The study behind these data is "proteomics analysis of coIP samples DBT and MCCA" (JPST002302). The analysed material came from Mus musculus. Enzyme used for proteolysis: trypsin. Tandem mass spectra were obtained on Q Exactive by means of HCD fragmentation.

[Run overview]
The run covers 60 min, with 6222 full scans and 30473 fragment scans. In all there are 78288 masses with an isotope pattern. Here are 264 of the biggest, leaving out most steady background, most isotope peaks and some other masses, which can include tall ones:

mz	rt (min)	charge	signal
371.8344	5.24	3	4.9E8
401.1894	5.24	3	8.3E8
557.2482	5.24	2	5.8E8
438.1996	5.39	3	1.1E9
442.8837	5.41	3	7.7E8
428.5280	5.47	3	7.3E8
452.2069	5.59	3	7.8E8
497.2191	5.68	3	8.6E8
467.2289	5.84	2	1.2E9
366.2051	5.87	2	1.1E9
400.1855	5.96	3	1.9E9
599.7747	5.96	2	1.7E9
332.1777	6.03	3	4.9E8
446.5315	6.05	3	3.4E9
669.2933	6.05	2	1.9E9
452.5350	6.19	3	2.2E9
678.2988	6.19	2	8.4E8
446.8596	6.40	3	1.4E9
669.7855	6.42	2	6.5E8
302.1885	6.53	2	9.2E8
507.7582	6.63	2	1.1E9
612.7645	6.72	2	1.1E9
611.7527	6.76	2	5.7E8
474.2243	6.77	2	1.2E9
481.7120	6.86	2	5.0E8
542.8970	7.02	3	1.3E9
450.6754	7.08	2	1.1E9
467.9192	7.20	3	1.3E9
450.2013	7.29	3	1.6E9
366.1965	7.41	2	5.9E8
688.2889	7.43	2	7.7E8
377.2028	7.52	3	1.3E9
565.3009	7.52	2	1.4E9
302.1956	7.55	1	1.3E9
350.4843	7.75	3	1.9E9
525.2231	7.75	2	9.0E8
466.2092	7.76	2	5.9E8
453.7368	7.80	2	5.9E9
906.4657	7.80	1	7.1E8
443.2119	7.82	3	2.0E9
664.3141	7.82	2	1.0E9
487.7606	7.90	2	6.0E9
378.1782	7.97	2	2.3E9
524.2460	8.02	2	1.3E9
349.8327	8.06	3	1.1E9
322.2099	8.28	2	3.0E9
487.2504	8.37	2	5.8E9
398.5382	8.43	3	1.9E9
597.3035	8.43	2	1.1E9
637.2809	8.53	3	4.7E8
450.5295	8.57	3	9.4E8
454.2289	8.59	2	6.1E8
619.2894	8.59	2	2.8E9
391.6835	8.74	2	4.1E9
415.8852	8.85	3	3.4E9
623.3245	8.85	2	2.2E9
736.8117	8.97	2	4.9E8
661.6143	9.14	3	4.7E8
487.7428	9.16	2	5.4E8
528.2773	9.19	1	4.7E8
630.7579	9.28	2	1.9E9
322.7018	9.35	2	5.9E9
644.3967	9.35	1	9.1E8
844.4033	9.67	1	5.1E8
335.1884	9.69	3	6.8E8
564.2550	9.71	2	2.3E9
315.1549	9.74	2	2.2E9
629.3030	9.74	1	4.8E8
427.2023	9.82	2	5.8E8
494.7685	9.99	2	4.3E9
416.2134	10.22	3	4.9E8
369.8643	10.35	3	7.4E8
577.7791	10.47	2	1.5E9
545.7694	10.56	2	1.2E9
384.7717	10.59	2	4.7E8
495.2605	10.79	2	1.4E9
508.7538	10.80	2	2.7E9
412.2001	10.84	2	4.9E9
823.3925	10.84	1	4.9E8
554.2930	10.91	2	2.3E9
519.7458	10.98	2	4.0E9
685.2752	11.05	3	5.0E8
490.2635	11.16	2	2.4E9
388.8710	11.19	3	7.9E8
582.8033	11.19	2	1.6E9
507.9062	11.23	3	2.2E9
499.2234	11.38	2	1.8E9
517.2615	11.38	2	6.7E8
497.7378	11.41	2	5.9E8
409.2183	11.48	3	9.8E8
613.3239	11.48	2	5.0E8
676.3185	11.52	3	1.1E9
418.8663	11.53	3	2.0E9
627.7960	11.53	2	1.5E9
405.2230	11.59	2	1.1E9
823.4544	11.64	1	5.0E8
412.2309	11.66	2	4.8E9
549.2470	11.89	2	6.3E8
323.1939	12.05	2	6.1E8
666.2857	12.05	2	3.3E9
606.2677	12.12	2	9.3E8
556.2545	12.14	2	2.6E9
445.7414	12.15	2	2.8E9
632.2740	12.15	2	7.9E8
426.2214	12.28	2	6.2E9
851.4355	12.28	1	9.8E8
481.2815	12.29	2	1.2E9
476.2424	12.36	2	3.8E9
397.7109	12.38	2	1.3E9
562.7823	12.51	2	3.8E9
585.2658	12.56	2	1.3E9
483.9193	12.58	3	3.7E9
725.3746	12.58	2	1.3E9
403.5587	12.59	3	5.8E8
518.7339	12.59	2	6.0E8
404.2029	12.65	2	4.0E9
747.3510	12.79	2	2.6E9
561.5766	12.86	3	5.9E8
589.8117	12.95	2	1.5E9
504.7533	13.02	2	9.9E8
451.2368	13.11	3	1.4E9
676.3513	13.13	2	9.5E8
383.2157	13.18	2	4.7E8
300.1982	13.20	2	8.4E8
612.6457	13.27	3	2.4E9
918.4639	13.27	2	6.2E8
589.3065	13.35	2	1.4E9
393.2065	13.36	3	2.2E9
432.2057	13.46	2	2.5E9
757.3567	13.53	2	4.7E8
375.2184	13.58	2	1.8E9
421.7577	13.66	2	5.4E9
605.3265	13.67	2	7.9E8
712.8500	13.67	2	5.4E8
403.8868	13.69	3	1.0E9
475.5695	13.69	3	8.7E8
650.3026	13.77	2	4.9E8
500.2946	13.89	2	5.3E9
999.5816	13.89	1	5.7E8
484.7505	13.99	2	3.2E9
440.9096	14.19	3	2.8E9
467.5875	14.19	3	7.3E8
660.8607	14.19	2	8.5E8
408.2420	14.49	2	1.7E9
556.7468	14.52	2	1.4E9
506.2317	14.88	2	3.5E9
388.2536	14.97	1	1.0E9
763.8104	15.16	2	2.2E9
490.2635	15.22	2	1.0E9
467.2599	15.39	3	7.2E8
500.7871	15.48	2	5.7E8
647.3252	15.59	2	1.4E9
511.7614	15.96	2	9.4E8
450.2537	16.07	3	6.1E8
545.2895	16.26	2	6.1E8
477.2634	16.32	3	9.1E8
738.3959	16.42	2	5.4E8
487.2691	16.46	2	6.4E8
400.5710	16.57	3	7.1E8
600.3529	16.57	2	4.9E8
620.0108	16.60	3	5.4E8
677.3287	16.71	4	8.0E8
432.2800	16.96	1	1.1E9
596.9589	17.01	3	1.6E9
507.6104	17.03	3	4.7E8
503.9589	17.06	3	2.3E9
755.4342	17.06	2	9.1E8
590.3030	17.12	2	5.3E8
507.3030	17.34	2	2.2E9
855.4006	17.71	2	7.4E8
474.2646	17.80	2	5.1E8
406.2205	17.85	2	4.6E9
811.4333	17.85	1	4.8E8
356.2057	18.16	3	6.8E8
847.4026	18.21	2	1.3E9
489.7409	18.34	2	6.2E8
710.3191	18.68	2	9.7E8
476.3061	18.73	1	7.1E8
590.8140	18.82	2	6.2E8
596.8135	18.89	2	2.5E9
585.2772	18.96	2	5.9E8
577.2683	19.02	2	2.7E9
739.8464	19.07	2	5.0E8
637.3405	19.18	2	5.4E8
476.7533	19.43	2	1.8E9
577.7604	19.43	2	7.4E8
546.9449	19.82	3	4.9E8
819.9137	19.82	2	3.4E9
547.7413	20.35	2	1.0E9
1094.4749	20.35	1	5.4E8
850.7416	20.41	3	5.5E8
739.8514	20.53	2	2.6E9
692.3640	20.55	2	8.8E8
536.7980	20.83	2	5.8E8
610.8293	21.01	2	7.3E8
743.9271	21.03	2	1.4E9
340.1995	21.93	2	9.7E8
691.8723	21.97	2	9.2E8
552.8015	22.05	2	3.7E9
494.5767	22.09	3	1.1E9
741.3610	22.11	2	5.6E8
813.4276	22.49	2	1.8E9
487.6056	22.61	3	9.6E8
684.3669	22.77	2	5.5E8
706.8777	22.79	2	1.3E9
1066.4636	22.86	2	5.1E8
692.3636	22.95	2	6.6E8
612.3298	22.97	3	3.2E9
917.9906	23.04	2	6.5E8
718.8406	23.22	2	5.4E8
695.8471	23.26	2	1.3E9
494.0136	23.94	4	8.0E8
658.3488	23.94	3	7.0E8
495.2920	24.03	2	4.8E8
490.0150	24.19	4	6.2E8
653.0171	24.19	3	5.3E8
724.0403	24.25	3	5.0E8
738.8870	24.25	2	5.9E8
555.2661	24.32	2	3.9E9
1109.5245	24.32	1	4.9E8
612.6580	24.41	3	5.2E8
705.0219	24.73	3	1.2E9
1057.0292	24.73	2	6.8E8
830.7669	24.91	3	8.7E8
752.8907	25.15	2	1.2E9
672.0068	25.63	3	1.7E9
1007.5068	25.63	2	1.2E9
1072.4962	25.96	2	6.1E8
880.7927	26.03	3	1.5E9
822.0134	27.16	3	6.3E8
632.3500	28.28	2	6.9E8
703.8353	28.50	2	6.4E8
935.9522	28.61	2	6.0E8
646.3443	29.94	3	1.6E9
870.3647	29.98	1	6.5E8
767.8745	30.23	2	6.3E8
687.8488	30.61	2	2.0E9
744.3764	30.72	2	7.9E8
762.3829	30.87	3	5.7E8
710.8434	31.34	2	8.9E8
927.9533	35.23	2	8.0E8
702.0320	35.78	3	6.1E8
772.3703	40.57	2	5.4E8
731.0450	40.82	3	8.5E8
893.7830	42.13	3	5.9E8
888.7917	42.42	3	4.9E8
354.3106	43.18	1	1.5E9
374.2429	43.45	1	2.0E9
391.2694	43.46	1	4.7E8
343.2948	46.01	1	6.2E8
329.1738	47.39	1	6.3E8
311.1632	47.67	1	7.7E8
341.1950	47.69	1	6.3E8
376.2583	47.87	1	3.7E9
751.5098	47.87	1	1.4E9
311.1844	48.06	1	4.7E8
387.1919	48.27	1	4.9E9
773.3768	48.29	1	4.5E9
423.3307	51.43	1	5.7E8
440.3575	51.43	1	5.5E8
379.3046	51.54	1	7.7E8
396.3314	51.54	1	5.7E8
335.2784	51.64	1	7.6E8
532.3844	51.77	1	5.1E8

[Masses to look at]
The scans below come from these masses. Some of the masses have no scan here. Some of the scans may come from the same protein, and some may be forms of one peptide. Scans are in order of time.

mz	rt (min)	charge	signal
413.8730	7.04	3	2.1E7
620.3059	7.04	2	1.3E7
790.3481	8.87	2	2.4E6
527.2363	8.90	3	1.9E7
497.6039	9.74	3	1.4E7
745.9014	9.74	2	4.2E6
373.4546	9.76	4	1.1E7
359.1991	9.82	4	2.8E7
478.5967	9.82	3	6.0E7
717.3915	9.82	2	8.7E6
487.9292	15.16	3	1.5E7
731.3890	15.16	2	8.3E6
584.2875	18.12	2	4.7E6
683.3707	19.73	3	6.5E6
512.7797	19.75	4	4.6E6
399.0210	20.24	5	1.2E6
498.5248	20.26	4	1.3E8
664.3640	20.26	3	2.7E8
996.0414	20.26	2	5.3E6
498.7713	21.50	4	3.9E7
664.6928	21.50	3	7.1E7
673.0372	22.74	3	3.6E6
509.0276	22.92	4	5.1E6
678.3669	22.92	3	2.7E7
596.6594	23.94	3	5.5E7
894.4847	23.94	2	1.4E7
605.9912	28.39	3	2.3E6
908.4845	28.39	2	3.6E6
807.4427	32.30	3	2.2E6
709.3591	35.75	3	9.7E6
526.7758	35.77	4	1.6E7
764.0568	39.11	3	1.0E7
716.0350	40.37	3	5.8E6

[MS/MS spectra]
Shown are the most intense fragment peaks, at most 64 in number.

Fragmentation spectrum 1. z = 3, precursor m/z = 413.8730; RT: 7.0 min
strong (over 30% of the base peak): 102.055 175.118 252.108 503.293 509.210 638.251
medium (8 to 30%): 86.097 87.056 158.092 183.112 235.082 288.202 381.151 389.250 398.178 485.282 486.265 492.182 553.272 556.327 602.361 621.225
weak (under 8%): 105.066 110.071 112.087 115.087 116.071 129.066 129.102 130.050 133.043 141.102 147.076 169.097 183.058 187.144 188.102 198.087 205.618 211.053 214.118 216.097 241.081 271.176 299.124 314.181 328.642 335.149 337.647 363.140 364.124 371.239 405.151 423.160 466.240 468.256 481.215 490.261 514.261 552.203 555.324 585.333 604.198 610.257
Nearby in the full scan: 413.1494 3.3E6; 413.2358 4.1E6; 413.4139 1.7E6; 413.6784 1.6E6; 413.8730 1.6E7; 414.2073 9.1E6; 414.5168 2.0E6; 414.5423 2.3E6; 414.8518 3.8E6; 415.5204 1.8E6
Candidate peptides: {"NHEQEVNTLR": "high"}
Ion assignments: 503.29: y(4), 175.12: y(1), 638.25: b(5), 252.11: b(2), 509.21: b(4), 102.06: imm. E, 381.15: b(3), 389.25: y(3), 486.27: y(4)-NH3, 485.28: y(4)-H2O, 235.08: b(2)-NH3, 288.20: y(2), 602.36: y(5), 621.23: b(5)-NH3, 86.10: imm. L/I, 492.18: b(4)-NH3, 158.09: y(1)-NH3, 87.06: a(1), 271.18: y(2)-NH3, 364.12: b(3)-NH3, 110.07: imm. H, 112.09: imm. R-NH3, 610.26: a(5), 216.10: int(NT), 363.14: b(3)-H2O, 585.33: y(5)-NH3, 371.24: y(3)-H2O, 481.22: a(4), 214.12: int(VN), 198.09: int(NT-H2O), 188.10: int(NT-CO)

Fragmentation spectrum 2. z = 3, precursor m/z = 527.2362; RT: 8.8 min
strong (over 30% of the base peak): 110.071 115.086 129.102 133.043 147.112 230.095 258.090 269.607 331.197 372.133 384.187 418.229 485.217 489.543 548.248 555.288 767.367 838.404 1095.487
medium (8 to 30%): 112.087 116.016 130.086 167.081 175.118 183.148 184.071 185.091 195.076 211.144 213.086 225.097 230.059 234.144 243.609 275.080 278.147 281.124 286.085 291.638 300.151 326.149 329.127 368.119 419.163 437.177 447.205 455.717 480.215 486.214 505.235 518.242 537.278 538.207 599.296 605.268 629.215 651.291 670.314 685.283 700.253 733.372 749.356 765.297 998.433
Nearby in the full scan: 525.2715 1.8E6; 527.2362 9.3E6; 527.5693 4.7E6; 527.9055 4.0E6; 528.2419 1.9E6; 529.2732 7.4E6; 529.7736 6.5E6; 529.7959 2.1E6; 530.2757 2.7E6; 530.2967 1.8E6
Candidate peptides: {"LPC(+57.02)NPC(+57.02)APDHSPSK": "high"}
Ion assignments: 767.37: y(7), 258.09: int(PC(+57.02)), 372.13: int(PC(+57.02)N), 133.04: imm. C(cam), 548.25: y(10)^2, 331.20: y(3), 230.10: int(PC(+57.02)-CO), 129.10: y(1)-H2O, 485.22: b(4), 1095.49: y(10), 555.29: y(5), 489.54: y(13)^3, 418.23: y(4), 838.40: y(8), 384.19: y(7)^2, 147.11: y(1), 110.07: imm. H, 275.08: int(C(+57.02)N), 437.18: int(PDHS), 749.36: y(7)-H2O, 183.15: a(2), 130.09: y(1)-NH3, 329.13: int(PC(+57.02)A), 537.28: y(5)-H2O, 234.14: y(2), 998.43: y(9), 670.31: y(6), 685.28: y(12)^2, 225.10: int(HS), 700.25: int(PC(+57.02)NPC(+57.02)A), 167.08: int(SP-H2O), 605.27: y(11)^2, 278.15: y(5)^2, 211.14: b(2), 213.09: int(PD), 185.09: int(SP), 629.22: int(PC(+57.02)NPC(+57.02))

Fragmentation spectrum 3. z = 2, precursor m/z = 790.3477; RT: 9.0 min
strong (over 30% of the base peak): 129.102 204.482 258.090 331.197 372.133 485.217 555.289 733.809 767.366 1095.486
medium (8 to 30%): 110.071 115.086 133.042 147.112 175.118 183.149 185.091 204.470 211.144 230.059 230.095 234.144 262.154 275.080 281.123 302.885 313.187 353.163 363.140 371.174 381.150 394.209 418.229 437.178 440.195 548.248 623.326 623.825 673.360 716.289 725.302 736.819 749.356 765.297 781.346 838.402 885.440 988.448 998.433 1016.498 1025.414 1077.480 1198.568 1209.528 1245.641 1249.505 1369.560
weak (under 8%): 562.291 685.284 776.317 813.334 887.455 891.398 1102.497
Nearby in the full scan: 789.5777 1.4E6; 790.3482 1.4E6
The same neutral mass as scan 2, in a different charge state and at about the same time. The peaks in common include that scan's y(4), y(5), y(7), y(8), y(9), y(10), y(10)^2 and y(12)^2.
Candidate peptides: {"LPC(+57.02)NPC(+57.02)APDHSPSK": "fairly high"}
Ion assignments: 1095.49: y(10), 331.20: y(3), 372.13: int(PC(+57.02)N), 733.81: y(13)^2, 767.37: y(7), 129.10: y(1)-H2O, 258.09: int(PC(+57.02)), 485.22: b(4), 555.29: y(5), 133.04: imm. C(cam), 183.15: a(2), 418.23: y(4), 371.17: b(3), 1209.53: y(11), 211.14: b(2), 1369.56: y(12), 110.07: imm. H, 838.40: y(8), 548.25: y(10)^2, 1077.48: y(10)-H2O, 781.35: p-H2O^2, 230.10: int(PC(+57.02)-CO), 275.08: int(C(+57.02)N), 147.11: y(1), 1249.51: b(11), 725.30: y(13)-NH3^2, 234.14: y(2), 1025.41: b(9), 998.43: y(9), 437.18: int(PDHS), 749.36: y(7)-H2O, 353.16: b(3)-H2O, 313.19: y(3)-H2O, 185.09: int(SP), 813.33: b(7), 685.28: y(12)^2

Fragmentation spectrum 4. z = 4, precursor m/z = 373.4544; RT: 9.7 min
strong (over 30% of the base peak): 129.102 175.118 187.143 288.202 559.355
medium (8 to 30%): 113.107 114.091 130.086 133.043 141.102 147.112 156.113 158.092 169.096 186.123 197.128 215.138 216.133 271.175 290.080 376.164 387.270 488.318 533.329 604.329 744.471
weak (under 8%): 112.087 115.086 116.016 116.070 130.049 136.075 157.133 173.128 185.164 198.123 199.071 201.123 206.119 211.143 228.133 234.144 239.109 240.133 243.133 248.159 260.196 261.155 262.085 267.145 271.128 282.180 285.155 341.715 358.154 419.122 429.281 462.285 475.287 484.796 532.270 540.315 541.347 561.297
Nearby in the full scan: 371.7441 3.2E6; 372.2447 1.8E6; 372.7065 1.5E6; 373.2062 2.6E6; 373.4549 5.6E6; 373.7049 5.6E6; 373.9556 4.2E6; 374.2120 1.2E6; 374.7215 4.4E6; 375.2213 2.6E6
Candidate peptides: {"SKC(+57.02)EEIK(+57.02)ATVIR": "fairly high"}
Ion assignments: 288.20: y(2), 175.12: y(1), 559.36: y(5), 387.27: y(3), 488.32: y(4), 216.13: b(2), 271.18: y(2)-NH3, 133.04: imm. C(cam), 215.14: int(EI-CO), 158.09: y(1)-NH3, 744.47: y(6), 376.16: b(3), 290.08: int(C(+57.02)E), 419.12: int(C(+57.02)EE), 484.80: y(8)-H2O^2, 429.28: y(7)^2, 173.13: int(TV-CO), 262.09: int(C(+57.02)E-CO), 198.12: b(2)-H2O, 541.35: y(5)-H2O, 243.13: int(EI), 112.09: imm. R-NH3, 201.12: int(TV), 358.15: b(3)-H2O

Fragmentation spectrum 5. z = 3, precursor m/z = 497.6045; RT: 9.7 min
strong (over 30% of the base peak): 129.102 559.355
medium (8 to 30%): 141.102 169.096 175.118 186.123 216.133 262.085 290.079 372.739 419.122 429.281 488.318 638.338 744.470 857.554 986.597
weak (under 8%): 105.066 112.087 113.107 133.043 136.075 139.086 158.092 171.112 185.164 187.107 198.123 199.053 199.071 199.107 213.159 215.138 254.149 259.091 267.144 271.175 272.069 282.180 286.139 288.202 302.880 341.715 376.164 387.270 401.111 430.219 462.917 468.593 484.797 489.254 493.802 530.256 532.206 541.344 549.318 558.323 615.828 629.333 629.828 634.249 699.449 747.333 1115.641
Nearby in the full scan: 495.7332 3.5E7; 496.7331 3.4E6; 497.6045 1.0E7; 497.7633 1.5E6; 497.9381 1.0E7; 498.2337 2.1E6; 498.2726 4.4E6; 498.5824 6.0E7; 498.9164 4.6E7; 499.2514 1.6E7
The same neutral mass as scan 4, at another charge and at about the same time. Recurring here: scan 4's b(3), y(1), y(2), y(3), y(4), y(5), y(6) and y(7)^2.
Candidate peptides: {"SKC(+57.02)EEIK(+57.02)ATVIR": "fairly high"}
Ion assignments: 559.36: y(5), 488.32: y(4), 744.47: y(6), 419.12: int(C(+57.02)EE), 175.12: y(1), 638.34: y(10)^2, 290.08: int(C(+57.02)E), 216.13: b(2), 372.74: y(6)^2, 857.55: y(7), 429.28: y(7)^2, 986.60: y(8), 262.09: int(C(+57.02)E-CO), 133.04: imm. C(cam), 387.27: y(3), 288.20: y(2), 634.25: b(5), 271.18: y(2)-NH3, 484.80: y(8)-H2O^2, 549.32: y(9)-H2O^2, 158.09: y(1)-NH3, 198.12: b(2)-H2O, 629.83: y(10)-NH3^2, 558.32: y(9)^2, 376.16: b(3), 199.11: b(2)-NH3, 629.33: y(10)-H2O^2, 259.09: int(EE), 493.80: y(8)^2, 468.59: y(11)^3, 541.34: y(5)-H2O, 185.16: int(VI-CO), 532.21: int(C(+57.02)EEI), 1115.64: y(9), 401.11: int(C(+57.02)EE-H2O), 213.16: int(VI), 747.33: b(6), 272.07: int(C(+57.02)E-H2O), 112.09: imm. R-NH3

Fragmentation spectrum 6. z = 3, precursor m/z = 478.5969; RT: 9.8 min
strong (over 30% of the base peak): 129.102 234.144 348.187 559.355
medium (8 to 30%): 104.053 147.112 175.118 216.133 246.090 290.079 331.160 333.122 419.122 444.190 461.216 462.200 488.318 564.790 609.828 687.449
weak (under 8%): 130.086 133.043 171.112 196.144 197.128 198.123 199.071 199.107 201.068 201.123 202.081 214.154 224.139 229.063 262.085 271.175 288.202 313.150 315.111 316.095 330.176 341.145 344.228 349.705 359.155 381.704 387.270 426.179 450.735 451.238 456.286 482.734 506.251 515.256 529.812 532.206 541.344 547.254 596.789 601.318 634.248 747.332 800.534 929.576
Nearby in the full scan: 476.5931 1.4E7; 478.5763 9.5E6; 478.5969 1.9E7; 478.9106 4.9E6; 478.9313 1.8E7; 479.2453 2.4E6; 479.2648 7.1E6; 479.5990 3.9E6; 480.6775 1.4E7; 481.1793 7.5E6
Against scan 4, the neutral mass is about 57.02 Da lighter. Shared peaks include scan 4's b(2), y(1), y(2), y(3), y(4) and y(5). Moved by the same mass: that scan's y(6) to 687.45.
Candidate peptides: {"SKC(+57.02)EEIKATVIR": "high"}
Ion assignments: 559.36: y(5), 216.13: b(2), 419.12: int(C(+57.02)EE), 488.32: y(4), 687.45: y(6), 609.83: y(10)^2, 175.12: y(1), 564.79: b(10)-H2O^2, 515.26: b(9)-H2O^2, 800.53: y(7), 387.27: y(3), 198.12: b(2)-H2O, 344.23: y(6)^2, 929.58: y(8), 199.11: b(2)-NH3, 634.25: b(5), 271.18: y(2)-NH3, 288.20: y(2), 601.32: y(10)-NH3^2, 532.21: int(C(+57.02)EEI), 456.29: y(8)-H2O^2, 133.04: imm. C(cam), 747.33: b(6), 529.81: y(9)^2, 541.34: y(5)-H2O

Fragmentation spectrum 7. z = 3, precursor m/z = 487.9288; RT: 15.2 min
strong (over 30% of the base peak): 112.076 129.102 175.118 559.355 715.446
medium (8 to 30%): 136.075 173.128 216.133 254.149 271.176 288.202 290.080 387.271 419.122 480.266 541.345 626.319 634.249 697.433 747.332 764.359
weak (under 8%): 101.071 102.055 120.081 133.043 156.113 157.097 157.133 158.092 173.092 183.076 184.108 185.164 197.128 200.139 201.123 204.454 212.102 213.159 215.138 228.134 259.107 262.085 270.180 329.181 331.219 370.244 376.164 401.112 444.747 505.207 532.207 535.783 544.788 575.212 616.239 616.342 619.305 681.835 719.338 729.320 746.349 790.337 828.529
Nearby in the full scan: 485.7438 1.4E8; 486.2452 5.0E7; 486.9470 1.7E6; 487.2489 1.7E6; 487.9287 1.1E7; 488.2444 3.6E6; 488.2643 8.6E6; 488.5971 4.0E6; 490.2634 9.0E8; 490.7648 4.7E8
Compared with scan 6, the neutral mass is about 28.00 Da heavier. The peaks in common include that scan's b(2), b(5), b(6), y(1), y(2), y(3) and y(5). Shifted by that mass: that scan's y(6) to 715.45, y(7) to 828.53.
Candidate peptides: {"SKC(+57.02)EEIK(+27.99)ATVIR": "fairly high"}
Ion assignments: 559.36: y(5), 715.45: y(6), 175.12: y(1), 419.12: int(C(+57.02)EE), 387.27: y(3), 288.20: y(2), 634.25: b(5), 541.35: y(5)-H2O, 271.18: y(2)-NH3, 747.33: b(6), 290.08: int(C(+57.02)E), 697.43: y(6)-H2O, 216.13: b(2), 173.13: int(TV-CO), 616.24: b(5)-H2O, 376.16: b(3), 505.21: b(4), 102.06: imm. E, 532.21: int(C(+57.02)EEI), 133.04: imm. C(cam), 200.14: int(K(+27.99)A-CO), 201.12: int(TV), 228.13: int(K(+27.99)A), 262.09: int(C(+57.02)E-CO), 185.16: int(VI-CO), 729.32: b(6)-H2O, 719.34: a(6), 158.09: y(1)-NH3, 173.09: int(AT), 401.11: int(C(+57.02)EE-H2O), 370.24: y(3)-NH3, 329.18: int(K(+27.99)AT), 828.53: y(7), 213.16: int(VI), 270.18: int(IK(+27.99))

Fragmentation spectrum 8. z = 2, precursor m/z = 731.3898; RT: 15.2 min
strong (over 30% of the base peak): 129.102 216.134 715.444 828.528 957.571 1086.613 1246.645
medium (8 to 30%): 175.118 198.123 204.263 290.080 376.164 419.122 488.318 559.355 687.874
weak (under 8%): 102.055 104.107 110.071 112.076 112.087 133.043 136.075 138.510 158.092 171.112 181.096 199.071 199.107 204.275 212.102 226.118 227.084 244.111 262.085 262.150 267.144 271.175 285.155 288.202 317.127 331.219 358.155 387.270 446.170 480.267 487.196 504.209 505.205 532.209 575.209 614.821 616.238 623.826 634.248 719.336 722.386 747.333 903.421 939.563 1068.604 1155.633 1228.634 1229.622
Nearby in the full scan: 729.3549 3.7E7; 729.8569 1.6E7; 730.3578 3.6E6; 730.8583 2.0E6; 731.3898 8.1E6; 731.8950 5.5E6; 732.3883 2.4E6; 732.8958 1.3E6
The same neutral mass as scan 7, at another charge and at about the same time. Shared peaks include that scan's b(5), b(6), y(1), y(2), y(3), y(5), y(6) and y(7).
Candidate peptides: {"SKC(+57.02)EEIK(+27.99)ATVIR": "fairly high"}
Ion assignments: 1246.65: y(10), 1086.61: y(9), 715.44: y(6), 957.57: y(8), 828.53: y(7), 216.13: b(2), 559.36: y(5), 175.12: y(1), 376.16: b(3), 419.12: int(C(+57.02)EE), 488.32: y(4), 290.08: int(C(+57.02)E), 198.12: b(2)-H2O, 687.87: y(11)^2, 133.04: imm. C(cam), 288.20: y(2), 505.21: b(4), 387.27: y(3), 199.11: b(2)-NH3, 634.25: b(5), 262.09: int(C(+57.02)E-CO), 1229.62: y(10)-NH3, 1068.60: y(9)-H2O, 358.16: b(3)-H2O, 747.33: b(6), 722.39: p-H2O^2, 614.82: y(10)-H2O^2, 1228.63: y(10)-H2O, 271.18: y(2)-NH3, 939.56: y(8)-H2O, 532.21: int(C(+57.02)EEI), 487.20: b(4)-H2O, 719.34: a(6), 616.24: b(5)-H2O, 623.83: y(10)^2, 158.09: y(1)-NH3, 112.09: imm. R-NH3, 903.42: b(7), 102.06: imm. E

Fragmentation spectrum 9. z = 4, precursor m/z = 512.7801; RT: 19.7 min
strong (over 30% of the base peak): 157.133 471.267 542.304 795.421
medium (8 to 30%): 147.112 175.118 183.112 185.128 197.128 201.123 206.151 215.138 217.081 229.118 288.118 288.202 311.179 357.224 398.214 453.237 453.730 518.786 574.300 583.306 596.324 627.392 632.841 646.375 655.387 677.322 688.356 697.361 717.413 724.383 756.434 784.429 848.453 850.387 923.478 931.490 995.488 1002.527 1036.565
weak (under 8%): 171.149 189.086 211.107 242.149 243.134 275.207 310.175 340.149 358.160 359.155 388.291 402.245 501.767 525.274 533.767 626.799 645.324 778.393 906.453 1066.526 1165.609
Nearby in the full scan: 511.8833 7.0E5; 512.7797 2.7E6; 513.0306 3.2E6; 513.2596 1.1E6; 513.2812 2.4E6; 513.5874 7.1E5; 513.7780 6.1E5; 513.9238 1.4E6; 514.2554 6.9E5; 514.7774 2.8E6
Candidate peptides: {"RTVNALEVELQAQH(+57.02)NLR": "fairly high"}
Ion assignments: 542.30: b(5), 157.13: int(AL-CO), 471.27: b(4), 795.42: y(6), 201.12: int(TV), 784.43: b(7), 518.79: y(8)^2, 453.73: y(7)-NH3^2, 655.39: b(6), 923.48: y(7), 583.31: y(9)^2, 175.12: y(1), 229.12: int(EV), 632.84: y(10)^2, 697.36: y(11)^2, 724.38: y(5), 183.11: int(TV-H2O), 574.30: y(9)-H2O^2, 627.39: a(6), 398.21: y(6)^2, 688.36: y(11)-H2O^2, 215.14: int(LE-CO), 596.32: y(4), 1036.57: y(8), 185.13: int(AL), 756.43: a(7), 357.22: b(3), 288.20: y(2), 906.45: y(7)-NH3, 211.11: int(EV-H2O), 402.25: y(3), 1165.61: y(9), 525.27: b(5)-NH3, 358.16: int(EVE), 778.39: y(6)-NH3, 242.15: int(LQ), 340.15: int(EVE-H2O), 243.13: int(LE)

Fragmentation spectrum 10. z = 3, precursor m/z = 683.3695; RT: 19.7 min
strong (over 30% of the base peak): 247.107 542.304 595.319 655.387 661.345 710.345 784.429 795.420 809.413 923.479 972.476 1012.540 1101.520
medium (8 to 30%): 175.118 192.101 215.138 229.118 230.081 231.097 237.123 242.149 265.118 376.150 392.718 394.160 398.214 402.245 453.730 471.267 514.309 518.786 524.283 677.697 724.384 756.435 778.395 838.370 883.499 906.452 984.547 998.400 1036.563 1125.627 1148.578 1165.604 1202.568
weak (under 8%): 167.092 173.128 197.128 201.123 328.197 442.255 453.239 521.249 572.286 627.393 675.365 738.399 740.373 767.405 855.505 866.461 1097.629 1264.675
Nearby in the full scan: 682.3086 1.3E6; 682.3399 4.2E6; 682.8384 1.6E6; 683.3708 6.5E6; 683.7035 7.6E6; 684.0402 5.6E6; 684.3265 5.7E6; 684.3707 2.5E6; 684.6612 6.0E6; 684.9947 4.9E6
The same neutral mass as scan 9, in a different charge state and at about the same time. Shared peaks include that scan's y(3), y(5), y(6), y(6)^2, y(7), y(8), y(8)^2 and y(9).
Candidate peptides: {"RTVNALEVELQAQH(+57.02)NLR": "medium"}
Ion assignments: 784.43: b(7), 1012.54: b(9), 795.42: y(6), 542.30: b(5), 923.48: y(7), 655.39: b(6), 883.50: b(8), 175.12: y(1), 1036.56: y(8), 724.38: y(5), 906.45: y(7)-NH3, 1165.60: y(9), 677.70: p-NH3^3, 1125.63: b(10), 984.55: a(9), 453.73: y(7)-NH3^2, 518.79: y(8)^2, 398.21: y(6)^2, 229.12: int(EV), 392.72: b(7)^2, 756.44: a(7), 402.25: y(3), 242.15: int(LQ), 471.27: b(4), 778.40: y(6)-NH3, 1148.58: y(9)-NH3, 514.31: a(5), 201.12: int(TV), 627.39: a(6), 328.20: b(6)^2, 855.51: a(8), 442.26: b(8)^2, 173.13: int(TV-CO), 1264.68: y(10), 1097.63: a(10), 767.41: b(7)-NH3

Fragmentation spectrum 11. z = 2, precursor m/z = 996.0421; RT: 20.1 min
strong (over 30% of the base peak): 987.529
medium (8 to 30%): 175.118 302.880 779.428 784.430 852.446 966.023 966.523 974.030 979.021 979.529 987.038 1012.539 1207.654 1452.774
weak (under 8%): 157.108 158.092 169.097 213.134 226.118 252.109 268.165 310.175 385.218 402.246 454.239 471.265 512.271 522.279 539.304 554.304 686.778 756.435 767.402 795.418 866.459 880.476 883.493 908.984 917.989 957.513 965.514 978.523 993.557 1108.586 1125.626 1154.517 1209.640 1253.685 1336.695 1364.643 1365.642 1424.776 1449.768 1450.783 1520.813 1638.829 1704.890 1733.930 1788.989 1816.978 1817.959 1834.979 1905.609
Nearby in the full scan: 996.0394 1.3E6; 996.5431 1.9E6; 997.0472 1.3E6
Against scan 9, this peptide measures about 57.02 Da lighter. Shared peaks include that scan's b(4), b(7), y(1) and y(3). Shifted by that mass: that scan's y(4) to 539.30, y(7) to 866.46, y(8) to 979.53, y(9) to 1108.59.
Candidate peptides: {"RTVNALEVELQAQHNLR": "high"}
Ion assignments: 987.53: p-NH3^2, 175.12: y(1), 979.53: y(8), 987.04: p-H2O^2, 1012.54: b(9), 1207.65: y(10), 1452.77: b(13), 784.43: b(7), 852.45: b(15)^2, 1108.59: y(9), 908.98: b(16)^2, 1520.81: y(13), 1336.70: y(11), 1834.98: y(16), 1817.96: y(16)-NH3, 157.11: y(1)-H2O, 1253.69: b(11), 539.30: y(4), 554.30: b(10)-H2O^2, 1816.98: b(16), 1450.78: y(12) 13C, 866.46: y(7), 471.27: b(4), 1449.77: y(12), 252.11: int(HN), 767.40: b(7)-NH3, 454.24: b(4)-NH3, 756.44: a(7), 522.28: y(4)-NH3, 402.25: y(3), 158.09: y(1)-NH3, 1125.63: b(10), 1424.78: a(13), 1733.93: y(15), 795.42: b(14)^2, 917.99: y(16)^2, 883.49: b(8), 385.22: y(3)-NH3

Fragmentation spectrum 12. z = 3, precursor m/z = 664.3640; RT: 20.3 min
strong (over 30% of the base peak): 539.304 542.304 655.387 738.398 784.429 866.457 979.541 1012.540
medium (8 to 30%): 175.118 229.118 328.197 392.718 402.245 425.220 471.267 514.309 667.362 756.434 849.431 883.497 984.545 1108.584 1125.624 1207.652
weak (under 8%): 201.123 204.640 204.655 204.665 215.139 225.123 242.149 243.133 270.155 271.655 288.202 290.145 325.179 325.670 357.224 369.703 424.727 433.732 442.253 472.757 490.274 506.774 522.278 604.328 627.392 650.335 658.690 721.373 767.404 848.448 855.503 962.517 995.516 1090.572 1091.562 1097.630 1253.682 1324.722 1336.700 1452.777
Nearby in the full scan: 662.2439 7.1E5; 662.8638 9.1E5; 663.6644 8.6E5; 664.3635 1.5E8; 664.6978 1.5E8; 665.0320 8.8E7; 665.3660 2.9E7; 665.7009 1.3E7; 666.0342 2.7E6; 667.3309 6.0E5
Same neutral mass as scan 11, at another charge and at about the same time. Recurring here: scan 11's y(1), y(3), y(4), y(7), y(8), y(9), y(10) and y(11).
Candidate peptides: {"RTVNALEVELQAQHNLR": "high"}
Ion assignments: 784.43: b(7), 738.40: y(6), 1012.54: b(9), 866.46: y(7), 542.30: b(5), 539.30: y(4), 979.54: y(8), 655.39: b(6), 667.36: y(5), 883.50: b(8), 1108.58: y(9), 402.25: y(3), 849.43: y(7)-NH3, 1125.62: b(10), 175.12: y(1), 984.55: a(9), 756.43: a(7), 392.72: b(7)^2, 229.12: int(EV), 471.27: b(4), 1207.65: y(10), 425.22: y(7)-NH3^2, 514.31: a(5), 328.20: b(6)^2, 490.27: y(8)^2, 627.39: a(6), 270.16: y(4)^2, 442.25: b(8)^2, 855.50: a(8), 1091.56: y(9)-NH3, 288.20: y(2), 242.15: int(LQ), 650.34: y(5)-NH3, 506.77: b(9)^2, 201.12: int(TV), 721.37: y(6)-NH3, 369.70: y(6)^2, 1097.63: a(10), 1336.70: y(11), 962.52: y(8)-NH3, 522.28: y(4)-NH3, 658.69: p-NH3^3, 767.40: b(7)-NH3, 271.66: b(5)^2, 1090.57: y(9)-H2O, 1452.78: b(13), 325.67: y(5)-NH3^2, 243.13: int(LE), 1253.68: b(11), 225.12: int(LE-H2O), 995.52: b(9)-NH3, 215.14: int(LE-CO), 1324.72: b(12), 433.73: y(7)^2, 357.22: b(3), 604.33: y(10)^2

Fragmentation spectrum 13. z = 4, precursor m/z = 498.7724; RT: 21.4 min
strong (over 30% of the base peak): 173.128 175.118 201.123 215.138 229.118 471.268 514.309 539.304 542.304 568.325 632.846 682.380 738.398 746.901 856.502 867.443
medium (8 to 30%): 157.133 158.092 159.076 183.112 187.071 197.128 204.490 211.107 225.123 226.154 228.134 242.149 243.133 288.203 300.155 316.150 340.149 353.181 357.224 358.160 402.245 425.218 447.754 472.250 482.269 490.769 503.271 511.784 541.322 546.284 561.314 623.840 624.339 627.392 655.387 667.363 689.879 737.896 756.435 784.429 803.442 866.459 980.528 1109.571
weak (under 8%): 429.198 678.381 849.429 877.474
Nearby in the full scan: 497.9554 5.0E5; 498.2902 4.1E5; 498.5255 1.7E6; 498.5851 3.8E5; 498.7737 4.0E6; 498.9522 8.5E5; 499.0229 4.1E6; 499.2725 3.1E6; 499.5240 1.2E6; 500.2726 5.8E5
Compared with scan 12, this peptide measures about 0.99 Da heavier. Shared peaks include scan 12's b(6), b(7), y(1), y(2), y(3), y(4), y(5) and y(6). Moved by the same mass, divided by the ion's charge: that scan's y(7) to 867.44, y(8) to 980.53, y(8)^2 to 490.77, y(9) to 1109.57.
Candidate peptides: {"RTVNALEVELQ(+0.98)AQHNLR": "high"}
Ion assignments: 542.30: b(5), 514.31: a(5), 738.40: y(6), 175.12: y(1), 471.27: b(4), 539.30: y(4), 867.44: y(7), 784.43: b(7), 655.39: b(6), 667.36: y(5), 402.25: y(3), 980.53: y(8), 288.20: y(2), 627.39: a(6), 357.22: b(3), 546.28: y(9)-H2O^2, 490.77: y(8)^2, 1109.57: y(9), 340.15: int(EVE-H2O), 358.16: int(EVE), 158.09: y(1)-NH3, 756.44: a(7)

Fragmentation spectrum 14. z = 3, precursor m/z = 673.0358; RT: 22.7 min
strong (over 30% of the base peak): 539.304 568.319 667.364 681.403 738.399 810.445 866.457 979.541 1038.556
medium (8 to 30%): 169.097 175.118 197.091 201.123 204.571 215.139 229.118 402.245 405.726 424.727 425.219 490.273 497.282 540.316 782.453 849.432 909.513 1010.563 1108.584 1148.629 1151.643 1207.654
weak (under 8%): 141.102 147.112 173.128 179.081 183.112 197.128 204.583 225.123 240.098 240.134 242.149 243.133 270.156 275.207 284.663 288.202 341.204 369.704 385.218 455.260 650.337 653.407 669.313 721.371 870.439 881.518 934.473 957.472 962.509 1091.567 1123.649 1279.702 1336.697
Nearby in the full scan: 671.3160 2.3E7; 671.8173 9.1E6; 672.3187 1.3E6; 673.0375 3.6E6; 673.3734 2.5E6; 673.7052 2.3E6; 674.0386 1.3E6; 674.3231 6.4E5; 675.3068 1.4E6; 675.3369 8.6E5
Against scan 12, this peptide measures about 26.02 Da heavier. The peaks in common include that scan's y(6), y(6)^2, y(7), y(8), y(8)^2, y(9), y(10) and y(11). Moved by the same mass, divided by the ion's charge: scan 12's b(4) to 497.28, b(5) to 568.32, b(5)^2 to 284.66, b(6) to 681.40, b(6)^2 to 341.20.
Candidate peptides: {"(+26.02)-RTVNALEVELQAQHNLR": "medium"}
Ion assignments: 810.45: b(7), 738.40: y(6), 1038.56: b(9), 866.46: y(7), 568.32: b(5), 667.36: y(5), 539.30: y(4), 681.40: b(6), 979.54: y(8), 909.51: b(8), 1108.58: y(9), 175.12: y(1), 402.25: y(3), 201.12: int(TV), 405.73: b(7)^2, 849.43: y(7)-NH3, 1151.64: b(10), 229.12: int(EV), 1010.56: a(9), 215.14: int(LE-CO), 497.28: b(4), 782.45: a(7), 1207.65: y(10), 425.22: y(7)-NH3^2, 490.27: y(8)^2, 653.41: a(6), 242.15: int(LQ), 270.16: y(4)^2, 341.20: b(6)^2, 243.13: int(LE), 284.66: b(5)^2, 288.20: y(2), 721.37: y(6)-NH3, 1091.57: y(9)-NH3, 225.12: int(LE-H2O), 369.70: y(6)^2, 183.11: int(TV-H2O), 881.52: a(8), 650.34: y(5)-NH3, 455.26: b(8)^2, 173.13: int(TV-CO), 962.51: y(8)-NH3, 1336.70: y(11), 1123.65: a(10), 385.22: y(3)-NH3, 1279.70: b(11)

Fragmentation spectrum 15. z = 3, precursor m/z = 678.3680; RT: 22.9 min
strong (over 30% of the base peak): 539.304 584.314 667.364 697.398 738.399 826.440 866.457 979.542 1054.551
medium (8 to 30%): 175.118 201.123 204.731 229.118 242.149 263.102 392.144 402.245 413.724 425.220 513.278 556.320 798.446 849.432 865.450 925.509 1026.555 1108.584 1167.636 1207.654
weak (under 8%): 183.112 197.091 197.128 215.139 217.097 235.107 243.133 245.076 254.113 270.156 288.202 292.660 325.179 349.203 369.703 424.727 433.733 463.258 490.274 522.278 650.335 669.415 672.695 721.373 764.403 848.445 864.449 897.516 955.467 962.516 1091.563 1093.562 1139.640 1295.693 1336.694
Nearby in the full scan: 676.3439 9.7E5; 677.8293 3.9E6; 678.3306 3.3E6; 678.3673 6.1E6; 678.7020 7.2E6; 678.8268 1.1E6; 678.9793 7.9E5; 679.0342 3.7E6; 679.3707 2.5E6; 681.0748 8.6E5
Compared with scan 9, this peptide measures about 15.01 Da lighter. Recurring here: scan 9's y(1), y(2) and y(3).
Candidate peptides: {"(+42.01)-RTVNALEVELQAQHNLR": "low"}
Ion assignments: 826.44: b(7), 738.40: y(6), 1054.55: b(9), 866.46: y(7), 584.31: b(5), 539.30: y(4), 697.40: b(6), 979.54: y(8), 667.36: y(5), 925.51: b(8), 1108.58: y(9), 175.12: y(1), 402.25: y(3), 849.43: y(7)-NH3, 1167.64: b(10), 229.12: int(EV), 1026.56: a(9), 413.72: b(7)^2, 798.45: a(7), 513.28: b(4), 201.12: int(TV), 425.22: y(7)-NH3^2, 242.15: int(LQ), 1207.65: y(10), 556.32: a(5), 270.16: y(4)^2, 490.27: y(8)^2, 288.20: y(2), 1091.56: y(9)-NH3, 864.45: b(15)-H2O^2, 369.70: y(6)^2, 349.20: b(6)^2, 463.26: b(8)^2, 183.11: int(TV-H2O), 215.14: int(LE-CO), 650.34: y(5)-NH3, 962.52: y(8)-NH3, 1139.64: a(10), 721.37: y(6)-NH3, 292.66: b(5)^2, 1336.69: y(11), 243.13: int(LE), 897.52: a(8), 672.70: p-NH3^3, 522.28: y(4)-NH3, 1295.69: b(11), 433.73: y(7)^2

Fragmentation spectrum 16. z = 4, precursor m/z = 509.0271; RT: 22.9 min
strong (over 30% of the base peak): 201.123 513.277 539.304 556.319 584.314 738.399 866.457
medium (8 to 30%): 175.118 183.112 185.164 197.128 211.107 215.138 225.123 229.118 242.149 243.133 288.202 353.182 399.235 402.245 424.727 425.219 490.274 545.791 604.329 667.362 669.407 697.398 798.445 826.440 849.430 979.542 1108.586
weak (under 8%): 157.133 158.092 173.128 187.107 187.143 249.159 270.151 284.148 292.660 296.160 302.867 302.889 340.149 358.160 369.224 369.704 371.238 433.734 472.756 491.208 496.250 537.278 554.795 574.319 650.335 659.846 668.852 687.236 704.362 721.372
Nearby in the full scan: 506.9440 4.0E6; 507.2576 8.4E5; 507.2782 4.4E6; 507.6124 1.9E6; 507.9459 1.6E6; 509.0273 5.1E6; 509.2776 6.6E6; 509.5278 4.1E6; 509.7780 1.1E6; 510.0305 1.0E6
Relative to scan 9, this peptide measures about 15.01 Da lighter. Recurring here: scan 9's y(1), y(2) and y(3).
Candidate peptides: {"(+42.01)-RTVNALEVELQAQHNLR": "fairly high"}
Ion assignments: 584.31: b(5), 556.32: a(5), 738.40: y(6), 513.28: b(4), 866.46: y(7), 201.12: int(TV), 539.30: y(4), 667.36: y(5), 697.40: b(6), 826.44: b(7), 229.12: int(EV), 175.12: y(1), 215.14: int(LE-CO), 490.27: y(8)^2, 402.25: y(3), 243.13: int(LE), 425.22: y(7)-NH3^2, 183.11: int(TV-H2O), 225.12: int(LE-H2O), 979.54: y(8), 211.11: int(EV-H2O), 669.41: a(6), 545.79: y(9)-H2O^2, 604.33: y(10)^2, 288.20: y(2), 849.43: y(7)-NH3, 242.15: int(LQ), 798.45: a(7), 1108.59: y(9), 399.24: b(3), 554.80: y(9)^2, 340.15: int(EVE-H2O), 358.16: int(EVE), 433.73: y(7)^2, 173.13: int(TV-CO), 668.85: y(11)^2, 659.85: y(11)-H2O^2, 369.70: y(6)^2, 721.37: y(6)-NH3, 292.66: b(5)^2, 158.09: y(1)-NH3, 650.34: y(5)-NH3, 371.24: a(3), 496.25: b(4)-NH3, 284.15: b(5)-NH3^2

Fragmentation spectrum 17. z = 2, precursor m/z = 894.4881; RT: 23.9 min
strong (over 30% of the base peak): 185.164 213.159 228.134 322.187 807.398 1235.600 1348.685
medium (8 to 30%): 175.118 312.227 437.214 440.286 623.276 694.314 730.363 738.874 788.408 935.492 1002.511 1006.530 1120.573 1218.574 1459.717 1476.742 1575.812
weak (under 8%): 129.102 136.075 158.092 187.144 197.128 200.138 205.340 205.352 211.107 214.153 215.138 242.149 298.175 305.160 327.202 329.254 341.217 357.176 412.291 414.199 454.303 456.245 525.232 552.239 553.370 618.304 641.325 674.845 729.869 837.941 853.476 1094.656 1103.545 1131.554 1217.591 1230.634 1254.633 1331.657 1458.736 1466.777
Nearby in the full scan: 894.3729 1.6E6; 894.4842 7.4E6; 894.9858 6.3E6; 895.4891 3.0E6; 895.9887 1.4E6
Candidate peptides: {"LVVQIDNAKLAADDFR": "high"}
Ion assignments: 322.19: y(2), 213.16: b(2), 1235.60: y(11), 185.16: a(2), 1348.69: y(12), 807.40: y(7), 228.13: int(VQ), 788.41: y(14)^2, 694.31: y(6), 1120.57: y(10), 935.49: y(8), 437.21: y(3), 1476.74: y(13), 440.29: b(4), 1006.53: y(9), 312.23: b(3), 175.12: y(1), 730.36: y(13)-NH3^2, 623.28: y(5), 738.87: y(13)^2, 1218.57: y(11)-NH3, 1575.81: y(14), 1459.72: y(13)-NH3, 674.85: y(12)^2, 341.22: int(VQI), 729.87: y(13)-H2O^2, 1466.78: b(14), 327.20: int(VVQ), 1331.66: y(12)-NH3, 552.24: y(4), 1103.55: y(10)-NH3, 214.15: int(QI-CO), 853.48: b(8), 305.16: y(2)-NH3, 618.30: y(11)^2, 553.37: b(5), 1094.66: b(10), 357.18: int(QID), 242.15: int(QI), 1217.59: y(11)-H2O, 456.25: int(VQID), 412.29: a(4), 837.94: y(15)^2, 158.09: y(1)-NH3, 414.20: int(IDNA), 1458.74: y(13)-H2O, 200.14: int(AK)

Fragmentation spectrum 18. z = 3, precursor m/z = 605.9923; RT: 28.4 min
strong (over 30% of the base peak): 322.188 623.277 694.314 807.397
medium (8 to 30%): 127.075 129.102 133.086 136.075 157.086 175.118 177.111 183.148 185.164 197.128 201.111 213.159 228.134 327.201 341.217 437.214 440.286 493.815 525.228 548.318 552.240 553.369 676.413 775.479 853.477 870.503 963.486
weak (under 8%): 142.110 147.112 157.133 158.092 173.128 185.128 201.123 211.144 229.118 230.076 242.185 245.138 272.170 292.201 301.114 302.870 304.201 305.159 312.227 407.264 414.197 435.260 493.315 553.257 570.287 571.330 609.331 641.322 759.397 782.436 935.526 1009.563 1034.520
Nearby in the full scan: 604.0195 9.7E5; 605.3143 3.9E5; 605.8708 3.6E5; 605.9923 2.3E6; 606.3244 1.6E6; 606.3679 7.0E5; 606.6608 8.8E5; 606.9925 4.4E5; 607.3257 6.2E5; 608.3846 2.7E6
Relative to scan 17, this peptide measures about 27.99 Da heavier. Shared peaks include scan 17's b(8), y(1), y(2), y(3), y(4), y(5), y(6) and y(7). Shifted by that mass: scan 17's y(8) to 963.49, y(9) to 1034.52.
Candidate peptides: {"LVVQIDNAK(+27.99)LAADDFR": "fairly high"}
Ion assignments: 322.19: y(2), 694.31: y(6), 807.40: y(7), 623.28: y(5), 185.16: a(2), 175.12: y(1), 437.21: y(3), 853.48: b(8), 228.13: int(VQ), 213.16: b(2), 552.24: y(4), 963.49: y(8), 440.29: b(4), 341.22: int(VQI), 553.37: b(5), 327.20: int(VVQ), 157.13: int(LA-CO), 782.44: b(7), 301.11: int(DNA), 185.13: int(LA), 305.16: y(2)-NH3, 158.09: y(1)-NH3, 1009.56: b(9), 201.12: int(ID-CO), 414.20: int(IDNA), 1034.52: y(9), 229.12: int(ID), 230.08: int(DN), 312.23: b(3)

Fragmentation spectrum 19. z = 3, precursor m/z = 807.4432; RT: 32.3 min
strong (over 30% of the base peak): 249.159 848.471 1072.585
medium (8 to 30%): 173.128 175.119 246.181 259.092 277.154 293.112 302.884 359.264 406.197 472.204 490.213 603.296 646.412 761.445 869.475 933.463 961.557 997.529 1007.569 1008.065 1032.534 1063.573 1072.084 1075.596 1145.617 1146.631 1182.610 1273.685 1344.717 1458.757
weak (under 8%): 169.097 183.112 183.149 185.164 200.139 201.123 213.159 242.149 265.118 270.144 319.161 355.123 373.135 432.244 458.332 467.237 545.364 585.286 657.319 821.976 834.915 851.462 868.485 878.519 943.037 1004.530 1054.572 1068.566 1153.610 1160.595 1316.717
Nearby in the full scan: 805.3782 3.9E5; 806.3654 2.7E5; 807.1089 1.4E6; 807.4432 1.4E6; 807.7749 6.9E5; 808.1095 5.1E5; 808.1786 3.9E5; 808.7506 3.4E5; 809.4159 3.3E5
Candidate peptides: {"LYQ(+0.98)EEIRVLQANISDTSVIVK as its M+1 isotope": "fairly high"}
Ion assignments: 249.16: a(2), 848.47: y(8), 1072.59: y(19)^2 13C, 277.15: b(2), 1146.63: y(11), 246.18: y(2), 359.26: y(3), 1072.08: y(19)^2, 1145.62: b(9), 646.41: y(6), 1032.53: b(8), 1008.07: y(18)^2 13C, 1458.76: b(12), 1063.57: y(19)-NH3^2, 961.56: y(9), 1273.69: b(10), 761.45: y(7), 1075.60: y(10), 933.46: b(7), 173.13: int(IS-CO), 1007.57: y(18)^2, 406.20: b(3), 293.11: int(YQ(+0.98)), 1344.72: b(11), 259.09: int(Q(+0.98)E), 1153.61: y(20)^2, 467.24: b(7)^2, 242.15: int(LQ), 878.52: y(16)^2, 821.98: y(15)^2, 201.12: int(IS), 943.04: y(17)^2, 265.12: int(YQ(+0.98)-CO), 213.16: int(VL), 545.36: y(5), 458.33: y(4), 185.16: int(VL-CO), 183.11: int(IS-H2O), 1316.72: a(11)

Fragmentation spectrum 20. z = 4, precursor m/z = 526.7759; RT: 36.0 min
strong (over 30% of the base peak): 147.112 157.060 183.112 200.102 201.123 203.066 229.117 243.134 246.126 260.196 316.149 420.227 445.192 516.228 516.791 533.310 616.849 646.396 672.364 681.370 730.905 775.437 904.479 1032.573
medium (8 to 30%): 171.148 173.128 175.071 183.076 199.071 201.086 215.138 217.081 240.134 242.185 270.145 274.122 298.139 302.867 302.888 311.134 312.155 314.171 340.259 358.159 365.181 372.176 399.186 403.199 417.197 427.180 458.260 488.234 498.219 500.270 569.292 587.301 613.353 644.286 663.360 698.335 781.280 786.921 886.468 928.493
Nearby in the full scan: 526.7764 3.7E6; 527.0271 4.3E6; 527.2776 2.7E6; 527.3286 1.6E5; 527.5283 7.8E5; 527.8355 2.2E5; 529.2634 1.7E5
Candidate peptides: {"SDLEAQVESLKEELLC(+57.02)LK": "low", "SDLEAQVESLKEELIC(+57.02)LK": "low"}
Ion assignments, taking the likeliest candidate: 420.23: y(3), 904.48: y(7), 316.15: b(3), 445.19: b(4), 533.31: y(4), 672.36: y(11)-H2O^2, 243.13: int(LE), 516.23: b(5), 681.37: y(11)^2, 1032.57: y(8), 201.12: int(SL), 516.79: y(8)^2, 775.44: y(6), 616.85: y(10)^2, 183.11: int(SL-H2O), 200.10: int(AQ), 147.11: y(1), 730.91: y(12)^2, 229.12: int(DL), 260.20: y(2), 646.40: y(5), 246.13: int(LC(+57.02)-CO), 203.07: b(2), 173.13: int(SL-CO), 314.17: int(LEA), 215.14: int(LE-CO), 644.29: b(6), 274.12: int(LC(+57.02)), 498.22: b(5)-H2O, 298.14: b(3)-H2O, 886.47: y(7)-H2O, 183.08: int(EA-H2O), 217.08: int(ES), 242.19: y(2)-H2O, 175.07: a(2), 427.18: b(4)-H2O, 358.16: int(DLE), 199.07: int(ES-H2O), 417.20: a(4), 458.26: int(ESLK), 372.18: int(EEL), 500.27: int(LKEE), 201.09: int(EA), 488.23: a(5), 403.20: y(3)-NH3

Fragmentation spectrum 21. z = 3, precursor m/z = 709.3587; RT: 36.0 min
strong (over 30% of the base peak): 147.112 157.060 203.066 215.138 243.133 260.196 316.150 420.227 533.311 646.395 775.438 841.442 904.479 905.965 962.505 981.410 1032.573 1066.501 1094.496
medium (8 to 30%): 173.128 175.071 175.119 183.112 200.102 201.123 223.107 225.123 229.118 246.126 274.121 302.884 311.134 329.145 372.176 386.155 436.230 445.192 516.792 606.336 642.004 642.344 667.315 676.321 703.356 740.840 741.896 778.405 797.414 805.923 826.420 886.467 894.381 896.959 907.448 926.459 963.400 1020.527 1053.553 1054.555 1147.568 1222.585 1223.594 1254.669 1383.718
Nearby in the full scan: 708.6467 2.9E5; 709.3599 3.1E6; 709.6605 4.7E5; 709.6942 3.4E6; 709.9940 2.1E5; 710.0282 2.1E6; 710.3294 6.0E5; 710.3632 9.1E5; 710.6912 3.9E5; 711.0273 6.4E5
Candidate peptides: {"SDLEAQVESLKEELLC(+57.02)LK + a sodium ion in place of a proton (+21.982 Da) (site open)": "low", "SDLEAQVESLKEELIC(+57.02)LK with a sodium ion in place of a proton (+21.982 Da) (unlocalised)": "low"}
Ion assignments, taking the likeliest candidate: 420.23: y(3), 841.44: y(14)^2, 904.48: y(7), 243.13: int(LE), 905.97: y(15)^2, 203.07: b(2), 1066.50: a(10), 316.15: b(3), 775.44: y(6), 533.31: y(4), 646.40: y(5), 981.41: b(9), 147.11: y(1), 260.20: y(2), 962.51: y(16)^2, 215.14: int(LE-CO), 1094.50: b(10), 1032.57: y(8), 175.07: a(2), 676.32: b(12)^2, 201.12: int(SL), 894.38: b(8), 741.90: y(12)^2, 200.10: int(AQ), 805.92: y(13)^2, 797.41: y(13)-NH3^2, 896.96: y(15)-H2O^2, 642.34: y(16)^3 13C, 246.13: int(LC(+57.02)-CO), 1383.72: y(11), 445.19: b(4), 311.13: int(EAQ-H2O), 516.79: y(8)^2, 329.15: int(EAQ), 886.47: y(7)-H2O, 1223.59: b(11) 13C, 667.32: b(12)-H2O^2, 274.12: int(LC(+57.02)), 183.11: int(SL-H2O), 173.13: int(SL-CO), 703.36: p-H2O^3, 225.12: int(LE-H2O), 963.40: b(9)-H2O, 229.12: int(DL), 642.00: y(16)^3, 372.18: int(EEL), 1222.59: b(11), 740.84: b(13)^2

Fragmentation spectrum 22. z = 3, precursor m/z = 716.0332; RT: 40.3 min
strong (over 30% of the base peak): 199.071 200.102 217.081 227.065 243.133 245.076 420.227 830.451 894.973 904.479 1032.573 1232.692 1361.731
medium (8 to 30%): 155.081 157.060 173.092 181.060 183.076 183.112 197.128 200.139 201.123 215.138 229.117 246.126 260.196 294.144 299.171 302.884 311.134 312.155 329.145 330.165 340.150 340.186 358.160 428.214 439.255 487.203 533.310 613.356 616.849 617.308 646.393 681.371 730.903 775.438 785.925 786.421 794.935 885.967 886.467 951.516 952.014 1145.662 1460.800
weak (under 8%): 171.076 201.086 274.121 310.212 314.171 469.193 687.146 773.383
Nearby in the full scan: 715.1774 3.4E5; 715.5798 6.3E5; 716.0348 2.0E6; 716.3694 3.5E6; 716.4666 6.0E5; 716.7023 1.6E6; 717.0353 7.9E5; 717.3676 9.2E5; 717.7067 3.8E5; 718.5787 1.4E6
Candidate peptides: {"(+42.01)-SDLEAQVESLKEELLC(+57.02)LK": "very low", "(+42.01)-SDLEAQVESLKEELIC(+57.02)LK": "very low"}
Ion assignments, taking the likeliest candidate: 245.08: b(2), 420.23: y(3), 830.45: y(14)^2, 217.08: a(2), 1032.57: y(8), 243.13: int(LE), 904.48: y(7), 894.97: y(15)^2, 227.07: b(2)-H2O, 200.10: int(AQ), 1361.73: y(11), 1232.69: y(10), 358.16: b(3), 201.12: int(SL), 886.47: y(7)-H2O, 730.90: y(12)^2, 260.20: y(2), 786.42: y(13)-NH3^2, 311.13: int(EAQ-H2O), 329.15: int(EAQ), 533.31: y(4), 340.15: b(3)-H2O, 1460.80: y(12), 952.01: y(16)^2 13C, 775.44: y(6), 215.14: int(LE-CO), 183.08: int(EA-H2O), 229.12: int(DL), 646.39: y(5), 794.94: y(13)^2, 330.17: a(3), 1145.66: y(9), 951.52: y(16)^2, 785.93: y(13)-H2O^2, 616.85: y(10)^2, 885.97: y(15)-H2O^2, 428.21: int(EAQV), 681.37: y(11)^2, 173.09: int(EA-CO), 183.11: int(SL-H2O), 487.20: b(4), 299.17: int(AQV), 246.13: int(LC(+57.02)-CO), 314.17: int(LEA), 469.19: b(4)-H2O, 274.12: int(LC(+57.02)), 201.09: int(EA)

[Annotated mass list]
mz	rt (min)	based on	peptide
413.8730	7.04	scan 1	NHEQEVNTLR
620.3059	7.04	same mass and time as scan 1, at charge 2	NHEQEVNTLR
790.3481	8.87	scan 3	LPC(+57.02)NPC(+57.02)APDHSPSK
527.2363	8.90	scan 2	LPC(+57.02)NPC(+57.02)APDHSPSK
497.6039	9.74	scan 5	SKC(+57.02)EEIK(+57.02)ATVIR
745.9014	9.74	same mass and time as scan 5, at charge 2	SKC(+57.02)EEIK(+57.02)ATVIR
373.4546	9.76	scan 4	SKC(+57.02)EEIK(+57.02)ATVIR
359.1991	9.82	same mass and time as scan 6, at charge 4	SKC(+57.02)EEIKATVIR
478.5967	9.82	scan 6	SKC(+57.02)EEIKATVIR
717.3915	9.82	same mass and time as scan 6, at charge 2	SKC(+57.02)EEIKATVIR
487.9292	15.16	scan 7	SKC(+57.02)EEIK(+27.99)ATVIR
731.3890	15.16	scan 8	SKC(+57.02)EEIK(+27.99)ATVIR
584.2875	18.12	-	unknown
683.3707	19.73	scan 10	RTVNALEVELQAQH(+57.02)NLR (uncertain)
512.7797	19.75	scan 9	RTVNALEVELQAQH(+57.02)NLR
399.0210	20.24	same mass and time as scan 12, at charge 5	RTVNALEVELQAQHNLR
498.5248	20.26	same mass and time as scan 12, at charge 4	RTVNALEVELQAQHNLR
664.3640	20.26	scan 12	RTVNALEVELQAQHNLR
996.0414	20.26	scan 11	RTVNALEVELQAQHNLR
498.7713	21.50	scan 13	RTVNALEVELQ(+0.98)AQHNLR
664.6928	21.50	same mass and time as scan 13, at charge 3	RTVNALEVELQ(+0.98)AQHNLR
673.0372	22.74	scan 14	(+26.02)-RTVNALEVELQAQHNLR (uncertain)
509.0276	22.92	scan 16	(+42.01)-RTVNALEVELQAQHNLR
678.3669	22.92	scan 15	(+42.01)-RTVNALEVELQAQHNLR (uncertain)
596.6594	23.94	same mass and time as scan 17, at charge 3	LVVQIDNAKLAADDFR
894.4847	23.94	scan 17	LVVQIDNAKLAADDFR
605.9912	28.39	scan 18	LVVQIDNAK(+27.99)LAADDFR
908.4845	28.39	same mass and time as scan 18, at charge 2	LVVQIDNAK(+27.99)LAADDFR
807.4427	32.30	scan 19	LYQ(+0.98)EEIRVLQANISDTSVIVK as its M+1 isotope
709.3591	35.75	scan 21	SDLEAQVESLKEELLC(+57.02)LK and a sodium ion in place of a proton (+21.982 Da), position not fixed by the fragments (I or L uncertain)
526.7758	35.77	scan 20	SDLEAQVESLKEELLC(+57.02)LK (I or L uncertain)
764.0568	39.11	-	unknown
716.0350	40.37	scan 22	(+42.01)-SDLEAQVESLKEELLC(+57.02)LK (only a guess)